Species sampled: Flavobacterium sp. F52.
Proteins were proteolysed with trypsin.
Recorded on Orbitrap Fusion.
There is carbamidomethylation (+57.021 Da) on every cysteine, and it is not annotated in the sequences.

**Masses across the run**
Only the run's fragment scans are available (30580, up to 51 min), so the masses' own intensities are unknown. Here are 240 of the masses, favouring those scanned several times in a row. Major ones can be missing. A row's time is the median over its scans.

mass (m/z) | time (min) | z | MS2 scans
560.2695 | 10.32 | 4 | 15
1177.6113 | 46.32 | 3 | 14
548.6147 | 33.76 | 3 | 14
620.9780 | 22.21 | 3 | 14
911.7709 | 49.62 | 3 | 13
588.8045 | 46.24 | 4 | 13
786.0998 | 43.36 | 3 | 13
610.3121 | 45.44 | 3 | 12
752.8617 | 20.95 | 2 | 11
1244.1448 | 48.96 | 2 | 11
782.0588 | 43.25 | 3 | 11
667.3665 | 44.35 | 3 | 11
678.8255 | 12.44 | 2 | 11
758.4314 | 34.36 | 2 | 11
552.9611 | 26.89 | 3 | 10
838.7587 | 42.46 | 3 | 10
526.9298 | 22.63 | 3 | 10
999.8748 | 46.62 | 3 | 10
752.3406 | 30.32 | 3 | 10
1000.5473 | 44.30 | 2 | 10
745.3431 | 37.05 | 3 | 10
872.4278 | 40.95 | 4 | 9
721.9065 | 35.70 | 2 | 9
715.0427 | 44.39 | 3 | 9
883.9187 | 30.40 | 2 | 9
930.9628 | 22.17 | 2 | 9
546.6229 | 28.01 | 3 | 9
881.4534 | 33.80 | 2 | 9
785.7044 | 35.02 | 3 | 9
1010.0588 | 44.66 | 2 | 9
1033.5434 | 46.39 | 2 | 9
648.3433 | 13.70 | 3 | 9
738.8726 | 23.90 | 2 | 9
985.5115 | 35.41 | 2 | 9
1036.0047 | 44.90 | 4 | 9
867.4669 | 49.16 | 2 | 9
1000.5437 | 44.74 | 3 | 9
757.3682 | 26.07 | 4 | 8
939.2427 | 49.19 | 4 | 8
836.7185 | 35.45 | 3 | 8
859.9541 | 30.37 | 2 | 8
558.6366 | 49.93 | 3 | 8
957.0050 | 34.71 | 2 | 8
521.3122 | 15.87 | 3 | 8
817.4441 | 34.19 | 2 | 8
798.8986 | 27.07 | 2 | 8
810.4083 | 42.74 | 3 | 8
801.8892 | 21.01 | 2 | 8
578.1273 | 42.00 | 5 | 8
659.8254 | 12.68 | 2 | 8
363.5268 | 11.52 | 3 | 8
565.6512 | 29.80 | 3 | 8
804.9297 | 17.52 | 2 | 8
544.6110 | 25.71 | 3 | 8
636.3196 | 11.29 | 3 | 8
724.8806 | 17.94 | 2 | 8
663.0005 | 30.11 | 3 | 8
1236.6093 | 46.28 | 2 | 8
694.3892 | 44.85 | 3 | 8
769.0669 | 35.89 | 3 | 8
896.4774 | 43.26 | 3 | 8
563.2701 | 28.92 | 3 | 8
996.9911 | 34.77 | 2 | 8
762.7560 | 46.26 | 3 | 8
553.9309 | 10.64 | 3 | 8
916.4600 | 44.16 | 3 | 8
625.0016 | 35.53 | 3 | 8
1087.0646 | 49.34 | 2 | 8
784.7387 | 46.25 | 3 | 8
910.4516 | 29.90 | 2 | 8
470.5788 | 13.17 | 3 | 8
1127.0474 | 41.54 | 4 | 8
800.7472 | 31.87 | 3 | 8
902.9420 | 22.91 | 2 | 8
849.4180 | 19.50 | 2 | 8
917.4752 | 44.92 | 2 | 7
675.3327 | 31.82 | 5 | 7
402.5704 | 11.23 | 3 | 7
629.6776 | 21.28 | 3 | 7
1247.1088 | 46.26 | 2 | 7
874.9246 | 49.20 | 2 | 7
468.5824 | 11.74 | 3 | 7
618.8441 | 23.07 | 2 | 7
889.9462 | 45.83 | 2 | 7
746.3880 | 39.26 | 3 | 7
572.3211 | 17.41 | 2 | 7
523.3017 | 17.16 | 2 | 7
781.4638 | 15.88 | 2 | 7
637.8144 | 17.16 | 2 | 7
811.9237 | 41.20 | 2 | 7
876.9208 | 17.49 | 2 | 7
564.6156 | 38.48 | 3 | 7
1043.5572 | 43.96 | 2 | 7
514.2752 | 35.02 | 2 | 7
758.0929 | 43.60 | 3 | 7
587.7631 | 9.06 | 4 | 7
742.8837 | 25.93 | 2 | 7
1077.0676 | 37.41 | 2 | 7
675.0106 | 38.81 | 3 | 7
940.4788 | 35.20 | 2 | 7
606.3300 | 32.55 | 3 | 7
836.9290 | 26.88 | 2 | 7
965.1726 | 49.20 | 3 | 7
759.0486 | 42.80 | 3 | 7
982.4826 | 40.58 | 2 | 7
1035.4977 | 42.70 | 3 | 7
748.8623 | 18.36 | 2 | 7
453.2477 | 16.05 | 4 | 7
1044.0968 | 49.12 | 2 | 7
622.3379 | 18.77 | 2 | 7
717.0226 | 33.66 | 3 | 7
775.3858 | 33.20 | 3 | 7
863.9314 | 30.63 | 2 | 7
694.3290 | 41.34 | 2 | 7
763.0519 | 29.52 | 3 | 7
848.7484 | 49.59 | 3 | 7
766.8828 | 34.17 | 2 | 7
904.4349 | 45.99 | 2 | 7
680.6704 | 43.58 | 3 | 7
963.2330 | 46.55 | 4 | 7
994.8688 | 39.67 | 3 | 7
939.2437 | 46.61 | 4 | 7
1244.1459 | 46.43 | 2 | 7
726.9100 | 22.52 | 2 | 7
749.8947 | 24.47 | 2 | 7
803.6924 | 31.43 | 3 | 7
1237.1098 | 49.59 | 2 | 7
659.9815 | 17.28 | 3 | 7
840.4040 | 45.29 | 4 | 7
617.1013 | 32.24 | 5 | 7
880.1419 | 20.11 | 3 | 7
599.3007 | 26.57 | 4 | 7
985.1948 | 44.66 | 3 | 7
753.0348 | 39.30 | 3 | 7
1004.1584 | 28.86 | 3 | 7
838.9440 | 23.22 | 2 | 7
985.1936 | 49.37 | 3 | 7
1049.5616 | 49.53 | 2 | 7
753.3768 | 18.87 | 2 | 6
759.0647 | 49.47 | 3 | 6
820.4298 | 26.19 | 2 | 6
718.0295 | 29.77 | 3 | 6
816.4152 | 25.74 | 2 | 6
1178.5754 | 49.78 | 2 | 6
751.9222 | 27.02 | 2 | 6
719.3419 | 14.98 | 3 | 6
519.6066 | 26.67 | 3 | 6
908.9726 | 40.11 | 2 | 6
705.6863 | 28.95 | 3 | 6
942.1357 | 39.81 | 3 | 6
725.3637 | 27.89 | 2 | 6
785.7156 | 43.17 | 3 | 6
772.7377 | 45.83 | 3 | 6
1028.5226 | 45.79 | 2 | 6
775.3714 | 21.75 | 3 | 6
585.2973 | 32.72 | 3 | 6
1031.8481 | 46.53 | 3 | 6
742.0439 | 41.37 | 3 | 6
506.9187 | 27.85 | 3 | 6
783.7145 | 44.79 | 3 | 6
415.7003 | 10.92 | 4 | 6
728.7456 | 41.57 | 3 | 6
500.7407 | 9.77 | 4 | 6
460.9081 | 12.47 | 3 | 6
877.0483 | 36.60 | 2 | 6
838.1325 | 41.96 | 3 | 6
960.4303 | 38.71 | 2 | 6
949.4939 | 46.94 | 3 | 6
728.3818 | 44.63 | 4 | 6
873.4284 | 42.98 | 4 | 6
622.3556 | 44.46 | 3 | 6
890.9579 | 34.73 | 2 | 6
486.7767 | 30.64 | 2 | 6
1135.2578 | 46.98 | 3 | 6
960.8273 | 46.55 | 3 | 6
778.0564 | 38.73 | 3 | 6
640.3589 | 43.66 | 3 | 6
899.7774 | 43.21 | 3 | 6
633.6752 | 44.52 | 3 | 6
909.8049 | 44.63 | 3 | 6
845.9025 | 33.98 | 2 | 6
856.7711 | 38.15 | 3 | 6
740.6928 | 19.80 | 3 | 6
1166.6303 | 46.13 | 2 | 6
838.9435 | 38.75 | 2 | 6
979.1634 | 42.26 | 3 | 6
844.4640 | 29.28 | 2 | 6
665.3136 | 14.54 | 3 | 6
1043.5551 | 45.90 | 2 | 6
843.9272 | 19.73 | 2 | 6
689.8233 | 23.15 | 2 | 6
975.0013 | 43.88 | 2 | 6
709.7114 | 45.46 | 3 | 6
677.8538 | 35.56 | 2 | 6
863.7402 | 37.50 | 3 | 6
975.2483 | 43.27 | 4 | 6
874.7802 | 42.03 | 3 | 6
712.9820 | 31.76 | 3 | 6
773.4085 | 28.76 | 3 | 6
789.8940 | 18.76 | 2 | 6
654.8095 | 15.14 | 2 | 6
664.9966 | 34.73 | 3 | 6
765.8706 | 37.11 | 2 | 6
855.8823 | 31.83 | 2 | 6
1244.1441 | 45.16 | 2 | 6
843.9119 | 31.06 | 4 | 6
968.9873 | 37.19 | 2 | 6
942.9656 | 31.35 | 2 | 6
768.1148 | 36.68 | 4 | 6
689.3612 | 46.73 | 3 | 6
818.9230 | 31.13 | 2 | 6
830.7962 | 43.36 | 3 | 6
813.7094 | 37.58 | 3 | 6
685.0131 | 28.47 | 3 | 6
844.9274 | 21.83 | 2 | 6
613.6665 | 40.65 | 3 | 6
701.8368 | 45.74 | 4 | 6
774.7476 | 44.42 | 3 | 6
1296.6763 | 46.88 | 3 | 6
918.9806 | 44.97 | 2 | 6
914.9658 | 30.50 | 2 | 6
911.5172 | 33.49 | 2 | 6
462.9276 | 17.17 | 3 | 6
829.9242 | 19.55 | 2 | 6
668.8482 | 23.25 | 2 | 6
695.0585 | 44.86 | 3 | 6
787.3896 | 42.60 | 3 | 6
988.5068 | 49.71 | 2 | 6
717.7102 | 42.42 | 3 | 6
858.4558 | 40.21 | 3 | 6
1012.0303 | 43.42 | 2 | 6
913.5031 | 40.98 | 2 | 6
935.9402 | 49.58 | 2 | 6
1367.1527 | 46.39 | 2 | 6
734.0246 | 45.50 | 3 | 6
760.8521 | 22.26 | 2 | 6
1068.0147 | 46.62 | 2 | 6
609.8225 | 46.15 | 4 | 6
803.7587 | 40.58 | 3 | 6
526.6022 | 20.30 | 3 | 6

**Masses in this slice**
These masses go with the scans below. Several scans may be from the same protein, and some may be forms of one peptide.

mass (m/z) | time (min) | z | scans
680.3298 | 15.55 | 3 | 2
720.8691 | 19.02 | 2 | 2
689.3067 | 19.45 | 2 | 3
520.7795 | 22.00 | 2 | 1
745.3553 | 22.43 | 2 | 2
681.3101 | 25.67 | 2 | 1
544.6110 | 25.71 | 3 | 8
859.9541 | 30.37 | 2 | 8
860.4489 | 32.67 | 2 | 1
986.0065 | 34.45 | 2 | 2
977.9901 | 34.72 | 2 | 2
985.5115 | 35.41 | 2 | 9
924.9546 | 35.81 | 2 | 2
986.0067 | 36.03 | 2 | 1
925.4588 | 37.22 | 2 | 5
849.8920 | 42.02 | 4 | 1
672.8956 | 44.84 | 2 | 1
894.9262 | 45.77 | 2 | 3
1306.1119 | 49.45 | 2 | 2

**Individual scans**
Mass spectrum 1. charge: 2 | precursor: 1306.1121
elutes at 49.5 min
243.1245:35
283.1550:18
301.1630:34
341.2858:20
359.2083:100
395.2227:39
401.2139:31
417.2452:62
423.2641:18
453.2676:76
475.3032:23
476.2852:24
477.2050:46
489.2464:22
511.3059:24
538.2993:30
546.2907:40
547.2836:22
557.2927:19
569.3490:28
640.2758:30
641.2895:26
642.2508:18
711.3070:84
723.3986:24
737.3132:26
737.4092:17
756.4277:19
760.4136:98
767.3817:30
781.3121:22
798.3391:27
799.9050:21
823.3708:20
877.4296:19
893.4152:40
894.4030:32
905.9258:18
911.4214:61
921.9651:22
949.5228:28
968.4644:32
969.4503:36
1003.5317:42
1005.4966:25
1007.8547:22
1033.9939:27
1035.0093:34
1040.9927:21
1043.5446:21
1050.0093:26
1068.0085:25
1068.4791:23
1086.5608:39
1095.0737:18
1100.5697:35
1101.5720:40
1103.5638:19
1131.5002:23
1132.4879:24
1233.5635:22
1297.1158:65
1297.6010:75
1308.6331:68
Annotation: 401.2139 is int WTI | 477.2050 is b4 | 546.2907 is y5 | 640.2758 is b5 | 711.3070 is b6 | 760.4136 is y7 | 781.3121 is b7-NH3 | 798.3391 is b7 | 893.4152 is b8-H2O | 894.4030 is b8-NH3 | 911.4214 is b8 | 968.4644 is b9 | 1003.5317 is y9 | 1100.5697 is y10 | 1101.5720 is y10 M+1 | 1131.5002 is b10 | 1297.1158 is p-NH3(2+)
Call: NNTFYASLGYYTDPGWTIADNVK isolated at M+1
Confidence: 90%

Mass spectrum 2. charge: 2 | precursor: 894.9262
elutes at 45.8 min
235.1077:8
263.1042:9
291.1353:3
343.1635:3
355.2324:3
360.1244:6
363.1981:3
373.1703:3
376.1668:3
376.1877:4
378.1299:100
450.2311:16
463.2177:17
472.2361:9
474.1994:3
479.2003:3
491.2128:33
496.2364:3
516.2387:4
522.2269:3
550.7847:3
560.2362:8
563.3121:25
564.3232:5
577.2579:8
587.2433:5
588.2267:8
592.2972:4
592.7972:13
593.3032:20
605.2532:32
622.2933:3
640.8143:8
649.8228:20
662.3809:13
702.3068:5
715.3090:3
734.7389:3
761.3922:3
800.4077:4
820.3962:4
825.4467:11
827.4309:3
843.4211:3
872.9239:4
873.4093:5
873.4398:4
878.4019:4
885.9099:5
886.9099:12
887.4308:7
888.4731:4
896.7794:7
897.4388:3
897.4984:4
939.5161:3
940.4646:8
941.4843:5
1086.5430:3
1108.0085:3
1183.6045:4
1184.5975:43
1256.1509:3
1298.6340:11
Annotation: 235.1077 is a2 | 263.1042 is b2 | 343.1635 is int DIN | 360.1244 is b3-H2O | 363.1981 is y3 | 376.1877 is int FDI | 378.1299 is b3 | 450.2311 is y4 | 463.2177 is a4 | 474.1994 is int NPFN(deam) | 491.2128 is b4 | 563.3121 is y5 | 577.2579 is a5 | 587.2433 is b5-H2O | 588.2267 is b5-NH3 | 592.7972 is y10(2+) | 605.2532 is b5 | 640.8143 is y11-H2O(2+) | 649.8228 is y11(2+) | 662.3809 is y6 | 702.3068 is b6 | 825.4467 is y7 | 885.9099 is p-H2O(2+) | 940.4646 is y8 | 1184.5975 is y10 | 1298.6340 is y11
Call: DFDINPFN(deam)YVLSTSR
Confidence: 99%

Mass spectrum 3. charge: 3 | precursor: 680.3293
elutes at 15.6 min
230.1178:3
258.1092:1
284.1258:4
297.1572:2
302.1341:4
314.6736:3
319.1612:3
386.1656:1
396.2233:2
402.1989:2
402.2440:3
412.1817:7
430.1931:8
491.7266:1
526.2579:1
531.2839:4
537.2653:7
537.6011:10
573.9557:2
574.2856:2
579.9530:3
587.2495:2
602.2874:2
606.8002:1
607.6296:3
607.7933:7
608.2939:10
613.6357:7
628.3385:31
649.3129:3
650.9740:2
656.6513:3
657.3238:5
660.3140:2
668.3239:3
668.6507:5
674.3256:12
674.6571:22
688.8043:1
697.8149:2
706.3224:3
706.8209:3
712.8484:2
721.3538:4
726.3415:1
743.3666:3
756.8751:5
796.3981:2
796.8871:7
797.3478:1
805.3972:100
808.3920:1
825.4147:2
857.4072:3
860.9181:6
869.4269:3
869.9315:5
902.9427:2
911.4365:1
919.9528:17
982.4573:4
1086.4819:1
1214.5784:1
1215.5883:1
Annotation: 284.1258 is b3-H2O | 297.1572 is int QPA | 302.1341 is b3 | 314.6736 is y6(2+) | 396.2233 is int PAQV | 402.1989 is a4 | 402.2440 is y4 | 412.1817 is b4-H2O | 430.1931 is b4 | 526.2579 is b10-NH3(2+) | 531.2839 is y5 | 579.9530 is y16(3+) | 607.7933 is y11(2+) | 613.6357 is y17(3+) | 628.3385 is y6 | 656.6513 is y18(3+) | 657.3238 is y12(2+) | 674.3256 is p-H2O(3+) | 674.6571 is p-NH3(3+) | 697.8149 is b13-NH3(2+) | 706.3224 is b13(2+) | 706.8209 is b13(2+) M+1 | 712.8484 is y13-NH3(2+) | 721.3538 is y13(2+) | 726.3415 is b7 | 743.3666 is y7 | 756.8751 is y14(2+) | 796.3981 is y15-H2O(2+) | 796.8871 is y15-NH3(2+) | 805.3972 is y15(2+) | 808.3920 is b8-NH3 | 825.4147 is b8 | 857.4072 is y8 | 860.9181 is y16-NH3(2+) | 869.4269 is y16(2+) | 869.9315 is y16(2+) M+1 | 911.4365 is y17-NH3(2+) | 919.9528 is y17(2+) | 1086.4819 is y10 | 1214.5784 is y11 | 1215.5883 is y11 M+1
Call: AETQPAQVKDNNDPEGLGR
Confidence: 99%

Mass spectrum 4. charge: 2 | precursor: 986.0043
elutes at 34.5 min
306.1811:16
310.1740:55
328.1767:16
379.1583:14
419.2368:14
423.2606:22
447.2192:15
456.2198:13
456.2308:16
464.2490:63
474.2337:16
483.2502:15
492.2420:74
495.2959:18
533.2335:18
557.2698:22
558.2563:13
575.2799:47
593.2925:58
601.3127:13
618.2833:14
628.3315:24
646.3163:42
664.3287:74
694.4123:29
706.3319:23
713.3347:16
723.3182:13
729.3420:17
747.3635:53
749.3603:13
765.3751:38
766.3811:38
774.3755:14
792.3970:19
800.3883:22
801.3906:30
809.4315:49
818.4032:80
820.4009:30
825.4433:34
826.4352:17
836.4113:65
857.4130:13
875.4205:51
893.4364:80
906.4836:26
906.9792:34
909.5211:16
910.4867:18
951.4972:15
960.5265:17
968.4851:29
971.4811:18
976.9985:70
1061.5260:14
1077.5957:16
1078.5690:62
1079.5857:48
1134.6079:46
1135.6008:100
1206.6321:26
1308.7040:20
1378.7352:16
Annotation: 310.1740 is y2 | 379.1583 is b4 | 423.2606 is y3 | 464.2490 is a5 | 474.2337 is b5-H2O | 492.2420 is b5 | 575.2799 is b6-H2O | 593.2925 is b6 | 646.3163 is b7-H2O | 664.3287 is b7 | 694.4123 is y6 | 747.3635 is b8-H2O | 765.3751 is b8 | 809.4315 is y7 | 818.4032 is b9-H2O | 825.4433 is y17(2+) | 836.4113 is b9 | 875.4205 is b10-H2O | 893.4364 is b10 | 906.9792 is y18(2+) | 910.4867 is y8 | 976.9985 is p-H2O(2+) | 1061.5260 is b12 | 1078.5690 is y10 | 1135.6008 is y11 | 1206.6321 is y12 | 1378.7352 is y14
Call: ASYGLTATAGPATN(deam)SLAIYK
Confidence: 98%

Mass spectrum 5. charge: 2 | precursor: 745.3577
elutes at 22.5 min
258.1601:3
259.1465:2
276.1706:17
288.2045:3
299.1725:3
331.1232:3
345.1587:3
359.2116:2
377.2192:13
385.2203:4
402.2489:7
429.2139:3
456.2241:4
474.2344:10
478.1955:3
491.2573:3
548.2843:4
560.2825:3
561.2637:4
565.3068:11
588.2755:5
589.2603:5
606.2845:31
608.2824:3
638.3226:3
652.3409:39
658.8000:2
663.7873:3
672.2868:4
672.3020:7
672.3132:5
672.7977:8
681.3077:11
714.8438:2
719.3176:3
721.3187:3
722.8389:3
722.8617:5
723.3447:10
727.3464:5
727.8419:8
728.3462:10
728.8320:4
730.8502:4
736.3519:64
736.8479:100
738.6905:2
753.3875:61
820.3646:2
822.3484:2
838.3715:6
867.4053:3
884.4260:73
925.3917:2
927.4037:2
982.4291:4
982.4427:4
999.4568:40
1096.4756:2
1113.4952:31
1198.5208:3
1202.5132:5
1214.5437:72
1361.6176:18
Annotation: 258.1601 is b2-H2O | 259.1465 is b2-NH3 | 276.1706 is b2 | 288.2045 is y2 | 331.1232 is int TND | 359.2116 is b3-H2O | 377.2192 is b3 | 385.2203 is y3-NH3 | 402.2489 is y3 | 474.2344 is b4-NH3 | 478.1955 is int FTND | 491.2573 is b4 | 548.2843 is y4-NH3 | 565.3068 is y4 | 588.2755 is b5-H2O | 589.2603 is b5-NH3 | 606.2845 is b5 | 652.3409 is y5 | 672.3020 is y11-H2O(2+) | 672.7977 is y11-NH3(2+) | 681.3077 is y11(2+) | 719.3176 is b6-H2O | 736.3519 is p-H2O(2+) | 736.8479 is p-NH3(2+) | 753.3875 is y6 | 820.3646 is b7-H2O | 838.3715 is b7 | 867.4053 is y7-NH3 | 884.4260 is y7 | 925.3917 is b8 | 982.4291 is y8-NH3 | 999.4568 is y8 | 1096.4756 is y9-NH3 | 1113.4952 is y9 | 1202.5132 is b10 | 1214.5437 is y10 | 1361.6176 is y11
Call: KFTNDMTSYNLR
Confidence: 50%
Competing matches: KFTNDMTSYNIR, 50%

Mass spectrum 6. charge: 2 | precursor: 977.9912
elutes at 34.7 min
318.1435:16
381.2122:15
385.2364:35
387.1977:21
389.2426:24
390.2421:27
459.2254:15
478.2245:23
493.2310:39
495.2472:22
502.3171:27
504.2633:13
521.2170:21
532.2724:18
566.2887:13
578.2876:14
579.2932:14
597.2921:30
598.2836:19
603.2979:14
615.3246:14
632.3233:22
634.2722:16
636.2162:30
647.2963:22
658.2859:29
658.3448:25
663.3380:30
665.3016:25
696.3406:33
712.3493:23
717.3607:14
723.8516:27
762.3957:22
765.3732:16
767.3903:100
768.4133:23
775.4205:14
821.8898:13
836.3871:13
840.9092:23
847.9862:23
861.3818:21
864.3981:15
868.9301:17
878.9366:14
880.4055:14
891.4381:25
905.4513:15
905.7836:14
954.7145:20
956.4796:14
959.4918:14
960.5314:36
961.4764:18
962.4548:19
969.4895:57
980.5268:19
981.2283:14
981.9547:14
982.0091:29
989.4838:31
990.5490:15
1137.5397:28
Annotation: 389.2426 is y3 | 495.2472 is y8(2+) | 504.2633 is y4 | 597.2921 is y10(2+) | 632.3233 is y5 | 712.3493 is y12-H2O(2+) | 717.3607 is b13-H2O(2+) | 762.3957 is b7 | 861.3818 is y7 | 868.9301 is y15-H2O(2+) | 989.4838 is y8
Call: TVLAEFTGFKNDQDLEK
Confidence: 90%

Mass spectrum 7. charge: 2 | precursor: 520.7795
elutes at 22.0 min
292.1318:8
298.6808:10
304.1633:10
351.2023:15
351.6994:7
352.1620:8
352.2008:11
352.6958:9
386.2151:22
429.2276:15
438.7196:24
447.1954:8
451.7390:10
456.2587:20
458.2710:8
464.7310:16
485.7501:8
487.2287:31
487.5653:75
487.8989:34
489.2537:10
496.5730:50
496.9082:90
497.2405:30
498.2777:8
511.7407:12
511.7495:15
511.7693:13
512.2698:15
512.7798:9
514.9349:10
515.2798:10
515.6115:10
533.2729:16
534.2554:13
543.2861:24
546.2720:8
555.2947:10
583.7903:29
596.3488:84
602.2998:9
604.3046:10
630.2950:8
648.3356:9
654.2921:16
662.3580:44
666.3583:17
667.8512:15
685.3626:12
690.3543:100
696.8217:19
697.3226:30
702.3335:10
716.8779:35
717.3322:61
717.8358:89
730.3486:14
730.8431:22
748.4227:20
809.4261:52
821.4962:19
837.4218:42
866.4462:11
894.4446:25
Annotation: 351.2023 is y3 | 438.7196 is b8-H2O(2+) | 456.2587 is y8(2+) | 498.2777 is y4 | 511.7693 is p-H2O(2+) | 512.2698 is p-NH3(2+) | 543.2861 is b5 | 555.2947 is y5 | 662.3580 is a6 | 690.3543 is b6 | 809.4261 is a7 | 837.4218 is b7 | 866.4462 is a8 | 894.4446 is b8
Call: ERTVGFFGK
Confidence: 99%

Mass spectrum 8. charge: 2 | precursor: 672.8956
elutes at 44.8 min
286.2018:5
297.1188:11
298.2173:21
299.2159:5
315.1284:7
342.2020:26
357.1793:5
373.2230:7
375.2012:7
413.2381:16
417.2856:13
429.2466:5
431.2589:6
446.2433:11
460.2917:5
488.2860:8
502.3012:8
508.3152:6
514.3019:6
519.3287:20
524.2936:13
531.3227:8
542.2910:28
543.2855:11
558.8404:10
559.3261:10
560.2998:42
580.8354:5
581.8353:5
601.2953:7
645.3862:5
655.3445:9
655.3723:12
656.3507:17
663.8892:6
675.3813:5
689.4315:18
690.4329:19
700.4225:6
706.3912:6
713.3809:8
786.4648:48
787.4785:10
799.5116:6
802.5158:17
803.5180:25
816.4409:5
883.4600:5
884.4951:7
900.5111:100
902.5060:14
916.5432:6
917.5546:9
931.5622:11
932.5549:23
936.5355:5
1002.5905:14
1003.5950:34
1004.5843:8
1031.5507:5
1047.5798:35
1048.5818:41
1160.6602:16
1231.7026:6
Annotation: 297.1188 is int ENA-H2O | 315.1284 is int ENA | 375.2012 is int LFN | 431.2589 is y4 | 488.2860 is int LFNI | 524.2936 is y9(2+) | 542.2910 is b5-NH3 | 559.3261 is b5 | 560.2998 is y5 | 580.8354 is y10(2+) | 655.3723 is b6-NH3 | 656.3507 is y6-NH3 | 663.8892 is p-H2O(2+) | 786.4648 is y7 | 900.5111 is y8 | 1047.5798 is y9 | 1048.5818 is y9 M+1 | 1160.6602 is y10 | 1231.7026 is y11
Call: IALFNIIENAVK
Confidence: 99%

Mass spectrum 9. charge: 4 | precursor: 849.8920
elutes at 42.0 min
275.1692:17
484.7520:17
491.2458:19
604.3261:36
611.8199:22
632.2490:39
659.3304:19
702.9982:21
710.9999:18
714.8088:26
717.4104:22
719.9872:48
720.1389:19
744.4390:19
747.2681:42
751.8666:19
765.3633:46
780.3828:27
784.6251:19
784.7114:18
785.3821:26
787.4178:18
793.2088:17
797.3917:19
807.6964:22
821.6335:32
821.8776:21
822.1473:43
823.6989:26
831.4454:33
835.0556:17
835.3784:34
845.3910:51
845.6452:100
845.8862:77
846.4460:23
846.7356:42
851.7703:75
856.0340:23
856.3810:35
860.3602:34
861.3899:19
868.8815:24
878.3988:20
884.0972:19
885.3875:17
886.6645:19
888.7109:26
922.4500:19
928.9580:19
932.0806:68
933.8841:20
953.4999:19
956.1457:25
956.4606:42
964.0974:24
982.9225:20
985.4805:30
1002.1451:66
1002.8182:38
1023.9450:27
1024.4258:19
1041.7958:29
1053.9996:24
Annotation: 275.1692 is y2 | 491.2458 is y4 | 604.3261 is y5 | 611.8199 is y10(2+) | 632.2490 is b5 | 702.9982 is y17(3+) | 717.4104 is y6 | 747.2681 is b6 | 797.3917 is y13(2+) | 831.4454 is y7 | 845.3910 is p-H2O(4+) | 845.6452 is p-NH3(4+) | 856.0340 is b20(3+) | 860.3602 is b7 | 884.0972 is y21(3+) | 922.4500 is y22(3+) | 956.1457 is y23(3+) | 985.4805 is y16(2+) | 1023.9450 is b16(2+) | 1053.9996 is y17(2+)
Call: DFMHTDIPFWHNFDNEKYEVNLLTDQK
Confidence: 99%

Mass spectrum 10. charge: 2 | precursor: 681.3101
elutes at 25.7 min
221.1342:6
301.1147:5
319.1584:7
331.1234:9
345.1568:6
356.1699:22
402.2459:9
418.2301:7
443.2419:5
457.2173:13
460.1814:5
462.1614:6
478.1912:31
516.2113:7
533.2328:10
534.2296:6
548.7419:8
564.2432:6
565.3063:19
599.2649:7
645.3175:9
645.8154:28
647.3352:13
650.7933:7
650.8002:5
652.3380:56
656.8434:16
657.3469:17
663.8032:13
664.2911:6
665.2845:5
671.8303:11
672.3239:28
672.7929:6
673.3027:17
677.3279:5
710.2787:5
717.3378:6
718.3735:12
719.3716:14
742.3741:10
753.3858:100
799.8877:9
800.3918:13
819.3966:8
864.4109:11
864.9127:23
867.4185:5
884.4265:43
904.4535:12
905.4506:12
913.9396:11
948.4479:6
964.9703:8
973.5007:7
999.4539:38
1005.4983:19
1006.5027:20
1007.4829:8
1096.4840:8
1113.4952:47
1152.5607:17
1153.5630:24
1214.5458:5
Annotation: 331.1234 is int TND | 345.1568 is b3-H2O | 402.2459 is y3 | 460.1814 is b4-H2O | 462.1614 is int TNDM | 478.1912 is b4 | 548.7419 is y9-NH3(2+) | 565.3063 is y4 | 599.2649 is y10-NH3(2+) | 652.3380 is y5 | 672.7929 is p-NH3(2+) | 710.2787 is b6 | 753.3858 is y6 | 884.4265 is y7 | 999.4539 is y8 | 1113.4952 is y9 | 1214.5458 is y10
Call: FTNDMTSYNLR
Confidence: 50%
Competing matches: FTNDMTSYNIR, 50%
Probable co-eluting peptide: AHFTWATQVGDK (2+, m/z 680.83): 319.1584 is y3 | 356.1699 is b3 | 418.2301 is y4 | 457.2173 is b4 | 647.3352 is y6 | 718.3735 is y7 | 904.4535 is y8 | 1005.4983 is y9 | 1152.5607 is y10

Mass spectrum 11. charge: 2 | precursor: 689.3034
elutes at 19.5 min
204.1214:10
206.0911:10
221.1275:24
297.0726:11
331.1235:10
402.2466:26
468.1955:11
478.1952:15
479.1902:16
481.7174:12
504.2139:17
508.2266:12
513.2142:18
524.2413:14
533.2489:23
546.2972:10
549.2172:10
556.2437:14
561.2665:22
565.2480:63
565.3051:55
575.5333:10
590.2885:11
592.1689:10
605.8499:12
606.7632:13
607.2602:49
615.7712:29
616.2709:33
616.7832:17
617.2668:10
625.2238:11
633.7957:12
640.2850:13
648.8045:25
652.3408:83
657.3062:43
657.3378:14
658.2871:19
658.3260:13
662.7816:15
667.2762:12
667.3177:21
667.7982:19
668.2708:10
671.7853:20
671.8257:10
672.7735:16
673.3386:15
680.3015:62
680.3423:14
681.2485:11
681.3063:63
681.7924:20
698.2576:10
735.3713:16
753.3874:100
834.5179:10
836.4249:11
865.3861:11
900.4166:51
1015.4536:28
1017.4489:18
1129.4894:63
Annotation: 221.1275 is a2 | 331.1235 is int TND | 402.2466 is y3 | 478.1952 is b4 | 508.2266 is y8(2+) | 533.2489 is y9-CH4SO(2+) | 556.2437 is y9-H2O(2+) | 565.2480 is y9(2+) | 565.3051 is y4 | 606.7632 is y10-H2O(2+) | 607.2602 is y10-NH3(2+) | 615.7712 is y10(2+) | 616.2709 is y10(2+) M+1 | 625.2238 is b5 | 652.3408 is y5 | 657.3062 is p-CH4SO(2+) | 680.3015 is p-H2O(2+) | 735.3713 is y6-H2O | 753.3874 is y6 | 836.4249 is y7-CH4SO | 900.4166 is y7 | 1015.4536 is y8 | 1129.4894 is y9
Call: FTNDM(ox)TSYNLR
Confidence: 50%
Competing matches: FTNDM(ox)TSYNIR, 50%

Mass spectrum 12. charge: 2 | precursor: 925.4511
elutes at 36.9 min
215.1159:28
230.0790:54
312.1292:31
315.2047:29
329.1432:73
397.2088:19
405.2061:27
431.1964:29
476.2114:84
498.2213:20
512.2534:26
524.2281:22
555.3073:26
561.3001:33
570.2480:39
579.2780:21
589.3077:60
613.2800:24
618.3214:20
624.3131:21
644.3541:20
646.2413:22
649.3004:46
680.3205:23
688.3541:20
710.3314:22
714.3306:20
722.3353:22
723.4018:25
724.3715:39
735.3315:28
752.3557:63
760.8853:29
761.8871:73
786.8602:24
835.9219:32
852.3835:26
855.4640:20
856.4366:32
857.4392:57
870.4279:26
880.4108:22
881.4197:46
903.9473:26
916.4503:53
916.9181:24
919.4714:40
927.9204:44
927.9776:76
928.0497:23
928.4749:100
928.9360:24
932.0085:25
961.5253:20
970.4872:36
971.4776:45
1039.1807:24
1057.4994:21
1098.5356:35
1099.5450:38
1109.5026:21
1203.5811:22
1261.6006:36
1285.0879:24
Annotation: 230.0790 is b2 | 315.2047 is y3 | 329.1432 is b3 | 476.2114 is b4 | 561.3001 is a5 | 589.3077 is b5 | 613.2800 is int PN(deam)DLTA | 644.3541 is y6 | 735.3315 is b6-NH3 | 752.3557 is b6 | 856.4366 is y8 | 880.4108 is b7 | 916.4503 is p-H2O(2+) | 916.9181 is p-NH3(2+) | 970.4872 is y9 | 1098.5356 is y10 | 1099.5450 is y10 M+1 | 1261.6006 is y11
Call: DNVFLYQNPN(deam)DLTAPK
Confidence: 90%
Competing matches: DNVFLYQN(deam)PNDLTAPK, 5%

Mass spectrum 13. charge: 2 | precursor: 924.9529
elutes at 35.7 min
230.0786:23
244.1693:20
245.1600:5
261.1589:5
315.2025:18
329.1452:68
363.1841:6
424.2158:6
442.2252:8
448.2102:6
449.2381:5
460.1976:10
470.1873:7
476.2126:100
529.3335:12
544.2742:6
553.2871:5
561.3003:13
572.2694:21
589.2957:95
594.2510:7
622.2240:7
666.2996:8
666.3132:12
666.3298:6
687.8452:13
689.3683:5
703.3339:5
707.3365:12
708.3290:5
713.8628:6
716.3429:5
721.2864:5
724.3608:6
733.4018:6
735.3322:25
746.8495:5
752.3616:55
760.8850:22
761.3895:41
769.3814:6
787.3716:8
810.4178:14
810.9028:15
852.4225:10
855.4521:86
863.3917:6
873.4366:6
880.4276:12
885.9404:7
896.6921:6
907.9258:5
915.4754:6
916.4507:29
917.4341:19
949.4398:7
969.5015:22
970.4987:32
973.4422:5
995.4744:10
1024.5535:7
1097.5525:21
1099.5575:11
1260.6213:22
Against scan 12, the neutral mass is about 1.00 Da lighter. Recurring here: scan 12's b2, b3, b4, b5, b6, b7 and y3. Shifted by that mass: that scan's y8 to 855.4521, y9 to 969.5015, y10 to 1097.5525, y11 to 1260.6213.
Annotation: 230.0786 is b2 | 244.1693 is y2 | 261.1589 is int FL | 315.2025 is y3 | 329.1452 is b3 | 476.2126 is b4 | 529.3335 is y5 | 561.3003 is a5 | 572.2694 is b5-NH3 | 589.2957 is b5 | 724.3608 is a6 | 735.3322 is b6-NH3 | 752.3616 is b6 | 760.8850 is y13(2+) | 810.4178 is y14(2+) | 852.4225 is a7 | 855.4521 is y8 | 863.3917 is b7-NH3 | 880.4276 is b7 | 916.4507 is p-NH3(2+) | 969.5015 is y9 | 1097.5525 is y10 | 1260.6213 is y11
Call: DNVFLYQNPNDLTAPK
Confidence: 99%

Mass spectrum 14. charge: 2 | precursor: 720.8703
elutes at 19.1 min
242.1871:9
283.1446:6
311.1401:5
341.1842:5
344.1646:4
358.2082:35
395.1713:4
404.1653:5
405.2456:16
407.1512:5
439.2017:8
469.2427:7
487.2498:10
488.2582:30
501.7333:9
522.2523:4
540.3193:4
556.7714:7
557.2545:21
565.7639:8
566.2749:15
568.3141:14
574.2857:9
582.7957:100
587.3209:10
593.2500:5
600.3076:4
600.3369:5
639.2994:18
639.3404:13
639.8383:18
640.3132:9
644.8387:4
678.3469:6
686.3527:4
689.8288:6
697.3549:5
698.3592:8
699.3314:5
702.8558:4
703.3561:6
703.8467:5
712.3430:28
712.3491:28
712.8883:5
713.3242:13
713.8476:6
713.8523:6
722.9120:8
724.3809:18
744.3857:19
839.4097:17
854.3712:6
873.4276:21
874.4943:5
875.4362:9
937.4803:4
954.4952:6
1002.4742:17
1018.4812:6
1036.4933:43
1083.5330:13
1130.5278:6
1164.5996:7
Annotation: 242.1871 is int LK | 341.1842 is y3-NH3 | 358.2082 is y3 | 405.2456 is b3 | 469.2427 is y4-H2O | 487.2498 is y4 | 540.3193 is a4 | 568.3141 is b4 | 574.2857 is y10-NH3(2+) | 582.7957 is y10(2+) | 600.3369 is y5 | 639.2994 is b11-NH3(2+) | 639.3404 is y11(2+) | 639.8383 is y11(2+) M+1 | 697.3549 is b5 | 712.3491 is p-NH3(2+) | 744.3857 is y7 | 873.4276 is y8 | 937.4803 is b8-NH3 | 954.4952 is b8 | 1018.4812 is y9-H2O | 1036.4933 is y9 | 1083.5330 is b9 | 1164.5996 is y10
Call: YLKYEGSIEPNK
Confidence: 99%
Probable co-eluting peptide: YFQYDHVGQGAR (2+, m/z 720.83): 311.1401 is b2 | 488.2582 is y5 | 587.3209 is y6 | 724.3809 is y7 | 839.4097 is y8 | 1002.4742 is y9 | 1130.5278 is y10

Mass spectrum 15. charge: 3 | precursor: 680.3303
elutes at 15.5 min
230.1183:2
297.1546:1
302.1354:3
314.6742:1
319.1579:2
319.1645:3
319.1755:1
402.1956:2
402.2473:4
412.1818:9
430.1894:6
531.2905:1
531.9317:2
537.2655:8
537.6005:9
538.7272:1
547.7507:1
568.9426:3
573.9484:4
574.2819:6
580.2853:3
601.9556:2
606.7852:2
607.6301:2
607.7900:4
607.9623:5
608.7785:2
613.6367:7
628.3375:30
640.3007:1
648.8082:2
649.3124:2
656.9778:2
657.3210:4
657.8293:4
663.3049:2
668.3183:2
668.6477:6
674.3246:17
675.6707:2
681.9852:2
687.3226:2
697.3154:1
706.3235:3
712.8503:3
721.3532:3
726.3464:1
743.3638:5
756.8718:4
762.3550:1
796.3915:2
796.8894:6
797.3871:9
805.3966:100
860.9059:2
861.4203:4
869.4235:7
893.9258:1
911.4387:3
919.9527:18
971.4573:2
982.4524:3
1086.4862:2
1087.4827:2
Same precursor as scan 3 and at about the same time. The peaks in common include that scan's y11(2+), y12(2+), y13(2+), y14(2+), y15(2+), y16(2+), y17(2+) and y17(3+).
Annotation: 297.1546 is int QPA | 302.1354 is b3 | 314.6742 is y6(2+) | 402.1956 is a4 | 402.2473 is y4 | 412.1818 is b4-H2O | 430.1894 is b4 | 531.2905 is y5 | 607.7900 is y11(2+) | 613.6367 is y17(3+) | 628.3375 is y6 | 640.3007 is b12-NH3(2+) | 648.8082 is b12(2+) | 649.3124 is b12(2+) M+1 | 657.3210 is y12(2+) | 674.3246 is p-H2O(3+) | 697.3154 is b13-H2O(2+) | 706.3235 is b13(2+) | 712.8503 is y13-NH3(2+) | 721.3532 is y13(2+) | 726.3464 is b7 | 743.3638 is y7 | 756.8718 is y14(2+) | 796.3915 is y15-H2O(2+) | 796.8894 is y15-NH3(2+) | 797.3871 is y15-NH3(2+) M+1 | 805.3966 is y15(2+) | 860.9059 is y16-NH3(2+) | 869.4235 is y16(2+) | 911.4387 is y17-NH3(2+) | 919.9527 is y17(2+) | 971.4573 is y9 | 1086.4862 is y10 | 1087.4827 is y10 M+1
Call: AETQPAQVKDNNDPEGLGR
Confidence: 99%

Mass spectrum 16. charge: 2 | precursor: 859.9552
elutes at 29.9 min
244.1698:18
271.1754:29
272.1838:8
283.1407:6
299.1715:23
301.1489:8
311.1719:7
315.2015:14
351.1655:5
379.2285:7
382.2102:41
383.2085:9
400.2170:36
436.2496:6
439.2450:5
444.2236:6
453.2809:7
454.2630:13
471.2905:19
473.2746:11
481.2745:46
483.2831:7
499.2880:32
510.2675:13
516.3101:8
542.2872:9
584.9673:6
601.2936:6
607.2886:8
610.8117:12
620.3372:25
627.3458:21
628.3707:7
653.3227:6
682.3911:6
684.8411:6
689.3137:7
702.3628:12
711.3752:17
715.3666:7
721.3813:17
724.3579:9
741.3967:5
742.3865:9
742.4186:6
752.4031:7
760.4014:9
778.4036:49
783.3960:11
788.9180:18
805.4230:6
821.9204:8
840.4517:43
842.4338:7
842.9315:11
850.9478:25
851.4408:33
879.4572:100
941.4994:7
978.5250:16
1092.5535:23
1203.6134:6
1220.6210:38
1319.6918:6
Annotation: 244.1698 is y2 | 271.1754 is a4 | 299.1715 is b4 | 315.2015 is y3 | 382.2102 is b5-H2O | 400.2170 is b5 | 471.2905 is a6 | 473.2746 is y5 | 481.2745 is b6-H2O | 499.2880 is b6 | 610.8117 is y12(2+) | 620.3372 is y6 | 627.3458 is b7 | 702.3628 is y14-NH3(2+) | 721.3813 is y7 | 724.3579 is b8-NH3 | 741.3967 is b8 | 760.4014 is y15(2+) | 778.4036 is y8 | 788.9180 is y16(2+) | 840.4517 is b9 | 850.9478 is p-H2O(2+) | 851.4408 is p-NH3(2+) | 879.4572 is y9 | 941.4994 is b10 | 978.5250 is y10 | 1092.5535 is y11 | 1203.6134 is y12-NH3 | 1220.6210 is y12 | 1319.6918 is y13
Call: AAGVTVQNVTGTFGTAPK
Confidence: 99%

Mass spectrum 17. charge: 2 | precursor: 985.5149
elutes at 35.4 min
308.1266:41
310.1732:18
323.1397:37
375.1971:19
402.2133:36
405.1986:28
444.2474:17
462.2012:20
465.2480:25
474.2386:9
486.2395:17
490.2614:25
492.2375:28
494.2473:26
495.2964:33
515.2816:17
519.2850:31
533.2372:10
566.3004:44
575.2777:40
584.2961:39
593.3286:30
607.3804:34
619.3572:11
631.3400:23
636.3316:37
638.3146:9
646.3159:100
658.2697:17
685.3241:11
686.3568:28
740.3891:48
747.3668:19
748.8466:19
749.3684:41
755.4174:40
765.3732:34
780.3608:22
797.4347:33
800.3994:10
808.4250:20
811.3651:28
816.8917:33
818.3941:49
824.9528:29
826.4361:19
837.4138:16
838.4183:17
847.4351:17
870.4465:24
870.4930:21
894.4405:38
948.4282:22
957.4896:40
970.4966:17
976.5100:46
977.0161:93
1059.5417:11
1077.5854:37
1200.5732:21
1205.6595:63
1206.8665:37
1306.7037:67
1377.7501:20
Against scan 4, the neutral mass is about 0.98 Da lighter. Recurring here: that scan's b5, b8 and y2. Moved by the same mass, divided by the ion's charge: that scan's y10 to 1077.5854, y12 to 1205.6595, y14 to 1377.7501, y17(2+) to 824.9528.
Annotation: 310.1732 is y2 | 474.2386 is b5-H2O | 492.2375 is b5 | 575.2777 is b6-H2O | 607.3804 is y5 | 646.3159 is b7-H2O | 747.3668 is b8-H2O | 765.3732 is b8 | 818.3941 is b9-H2O | 824.9528 is y17(2+) | 976.5100 is p-H2O(2+) | 977.0161 is p-NH3(2+) | 1077.5854 is y10 | 1205.6595 is y12 | 1306.7037 is y13 | 1377.7501 is y14
Call: ASYGLTATAGPATNSLAIYK
Confidence: 90%

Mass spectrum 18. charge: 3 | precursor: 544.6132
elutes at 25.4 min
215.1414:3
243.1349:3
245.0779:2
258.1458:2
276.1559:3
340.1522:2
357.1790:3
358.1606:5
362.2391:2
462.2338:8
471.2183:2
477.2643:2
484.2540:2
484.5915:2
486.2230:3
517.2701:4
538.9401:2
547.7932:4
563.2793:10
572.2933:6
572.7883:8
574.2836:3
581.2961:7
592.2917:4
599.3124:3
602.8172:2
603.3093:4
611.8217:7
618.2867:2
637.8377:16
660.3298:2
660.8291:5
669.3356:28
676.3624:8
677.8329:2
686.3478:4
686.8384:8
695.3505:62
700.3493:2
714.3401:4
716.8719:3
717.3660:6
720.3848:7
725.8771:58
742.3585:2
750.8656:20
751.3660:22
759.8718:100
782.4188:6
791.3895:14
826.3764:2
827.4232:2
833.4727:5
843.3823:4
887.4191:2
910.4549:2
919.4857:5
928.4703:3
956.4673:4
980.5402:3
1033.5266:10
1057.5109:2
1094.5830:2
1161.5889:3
Annotation: 215.1414 is a2 | 243.1349 is b2 | 245.0779 is int ED | 258.1458 is y2-H2O | 276.1559 is y2 | 340.1522 is b3-H2O | 358.1606 is b3 | 462.2338 is y3 | 471.2183 is int DLQN | 517.2701 is y8(2+) | 538.9401 is p-NH3(3+) | 563.2793 is y4 | 572.2933 is y9-H2O(2+) | 572.7883 is y9-NH3(2+) | 581.2961 is y9(2+) | 637.8377 is y10(2+) | 676.3624 is y5 | 686.3478 is y11-H2O(2+) | 686.8384 is y11-NH3(2+) | 695.3505 is y11(2+) | 750.8656 is y12-H2O(2+) | 751.3660 is y12-NH3(2+) | 759.8718 is y12(2+) | 791.3895 is y6 | 919.4857 is y7 | 928.4703 is a8 | 956.4673 is b8 | 1033.5266 is y8 | 1161.5889 is y9
Call: IEDLQNKDLTWEK
Confidence: 99%

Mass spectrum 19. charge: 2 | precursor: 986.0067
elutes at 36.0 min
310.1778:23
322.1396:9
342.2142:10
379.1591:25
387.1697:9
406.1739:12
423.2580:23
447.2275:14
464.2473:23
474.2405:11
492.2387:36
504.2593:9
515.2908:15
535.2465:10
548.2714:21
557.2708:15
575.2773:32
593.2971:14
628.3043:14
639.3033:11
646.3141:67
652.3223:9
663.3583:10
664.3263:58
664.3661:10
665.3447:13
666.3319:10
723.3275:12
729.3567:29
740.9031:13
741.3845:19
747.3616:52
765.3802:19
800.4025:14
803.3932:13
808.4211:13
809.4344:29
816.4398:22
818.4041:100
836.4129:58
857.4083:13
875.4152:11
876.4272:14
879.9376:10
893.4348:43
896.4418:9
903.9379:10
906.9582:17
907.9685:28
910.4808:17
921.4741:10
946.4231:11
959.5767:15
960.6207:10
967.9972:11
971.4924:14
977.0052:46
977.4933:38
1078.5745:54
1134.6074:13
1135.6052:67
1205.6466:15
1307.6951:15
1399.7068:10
Same precursor as scan 4, but 2 min later. The peaks in common include that scan's b10, y2, y3, y7, y8, y10, y11 and y18(2+).
Annotation: 310.1778 is y2 | 322.1396 is b3 | 379.1591 is b4 | 423.2580 is y3 | 464.2473 is a5 | 474.2405 is b5-H2O | 492.2387 is b5 | 575.2773 is b6-H2O | 593.2971 is b6 | 646.3141 is b7-H2O | 664.3263 is b7 | 747.3616 is b8-H2O | 765.3802 is b8 | 808.4211 is a9 | 809.4344 is y7 | 816.4398 is y17-H2O(2+) | 818.4041 is b9-H2O | 836.4129 is b9 | 875.4152 is b10-H2O | 893.4348 is b10 | 906.9582 is y18(2+) | 910.4808 is y8 | 977.0052 is p-H2O(2+) | 977.4933 is p-NH3(2+) | 1078.5745 is y10 | 1135.6052 is y11 | 1307.6951 is y13
Call: ASYGLTATAGPATN(deam)SLAIYK
Confidence: 95%

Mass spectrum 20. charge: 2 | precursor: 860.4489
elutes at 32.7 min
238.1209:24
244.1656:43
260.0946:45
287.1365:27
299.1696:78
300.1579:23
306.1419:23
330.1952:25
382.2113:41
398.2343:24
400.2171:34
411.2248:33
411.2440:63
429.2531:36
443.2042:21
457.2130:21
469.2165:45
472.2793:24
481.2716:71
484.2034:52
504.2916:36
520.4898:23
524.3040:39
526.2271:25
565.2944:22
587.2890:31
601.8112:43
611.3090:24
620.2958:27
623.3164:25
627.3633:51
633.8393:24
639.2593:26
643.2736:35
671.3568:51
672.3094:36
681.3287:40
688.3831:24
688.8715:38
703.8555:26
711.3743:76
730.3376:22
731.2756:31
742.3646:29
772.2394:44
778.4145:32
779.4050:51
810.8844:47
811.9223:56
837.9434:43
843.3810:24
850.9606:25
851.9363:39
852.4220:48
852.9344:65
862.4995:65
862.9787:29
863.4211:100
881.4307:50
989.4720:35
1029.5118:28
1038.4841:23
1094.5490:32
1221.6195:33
Annotation: 244.1656 is y2 | 299.1696 is b4 | 382.2113 is b5-H2O | 398.2343 is y4-H2O | 400.2171 is b5 | 481.2716 is b6-H2O | 611.3090 is y12(2+) | 711.3743 is y14(2+) | 742.3646 is b8 | 778.4145 is y8 | 851.9363 is p-NH3(2+) | 1221.6195 is y12
Call: AAGVTVQN(deam)VTGTFGTAPK
Confidence: 30%

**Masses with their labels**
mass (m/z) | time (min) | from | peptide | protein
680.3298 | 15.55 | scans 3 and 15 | AETQPAQVKDNNDPEGLGR | -
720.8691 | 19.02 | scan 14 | YLKYEGSIEPNK | TonB-dependent receptor, plug (A0A444VYC0)
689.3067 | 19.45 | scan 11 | FTNDM(ox)TSYNLR (I or L uncertain) | TonB-dependent receptor, plug (A0A444VYC0)
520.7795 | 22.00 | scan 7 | ERTVGFFGK | TonB-dependent receptor, plug (A0A444VYC0)
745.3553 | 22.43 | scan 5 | KFTNDMTSYNLR (I or L uncertain) | TonB-dependent receptor, plug (A0A444VYC0)
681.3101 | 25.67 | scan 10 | FTNDMTSYNLR (I or L uncertain) | TonB-dependent receptor, plug (A0A444VYC0)
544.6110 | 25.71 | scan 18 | IEDLQNKDLTWEK | a variant or close relative of TonB-dependent receptor, plug (A0A444VYC0)
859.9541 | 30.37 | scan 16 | AAGVTVQNVTGTFGTAPK | TonB-dependent receptor, plug (A0A444VYC0)
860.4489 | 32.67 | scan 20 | AAGVTVQN(deam)VTGTFGTAPK (only a guess) | TonB-dependent receptor, plug (A0A444VYC0), if the peptide is right
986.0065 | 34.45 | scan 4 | ASYGLTATAGPATN(deam)SLAIYK | TonB-dependent receptor, plug (A0A444VYC0)
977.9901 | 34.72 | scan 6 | TVLAEFTGFKNDQDLEK | -
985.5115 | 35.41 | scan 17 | ASYGLTATAGPATNSLAIYK | TonB-dependent receptor, plug (A0A444VYC0)
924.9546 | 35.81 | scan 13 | DNVFLYQNPNDLTAPK | a variant or close relative of TonB-dependent receptor, plug (A0A444VYC0)
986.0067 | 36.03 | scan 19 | ASYGLTATAGPATN(deam)SLAIYK | TonB-dependent receptor, plug (A0A444VYC0)
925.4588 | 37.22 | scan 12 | DNVFLYQNPN(deam)DLTAPK (site uncertain) | a variant or close relative of TonB-dependent receptor, plug (A0A444VYC0)
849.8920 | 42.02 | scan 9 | DFMHTDIPFWHNFDNEKYEVNLLTDQK | -
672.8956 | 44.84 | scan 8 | IALFNIIENAVK | -
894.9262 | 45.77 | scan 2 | DFDINPFN(deam)YVLSTSR | a variant or close relative of TonB-dependent receptor, plug (A0A444VYC0)
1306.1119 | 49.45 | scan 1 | NNTFYASLGYYTDPGWTIADNVK isolated at M+1 | -

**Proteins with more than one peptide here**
- Scans 2, 4, 5, 7, 10, 11, 12, 13, 14, 16, 17, 18 and 19: 9 peptides of TonB-dependent receptor, plug (NU08_2201, A0A444VYC0, Flavobacterium anhuiense) or of its close relatives. Scan 20 may belong here too.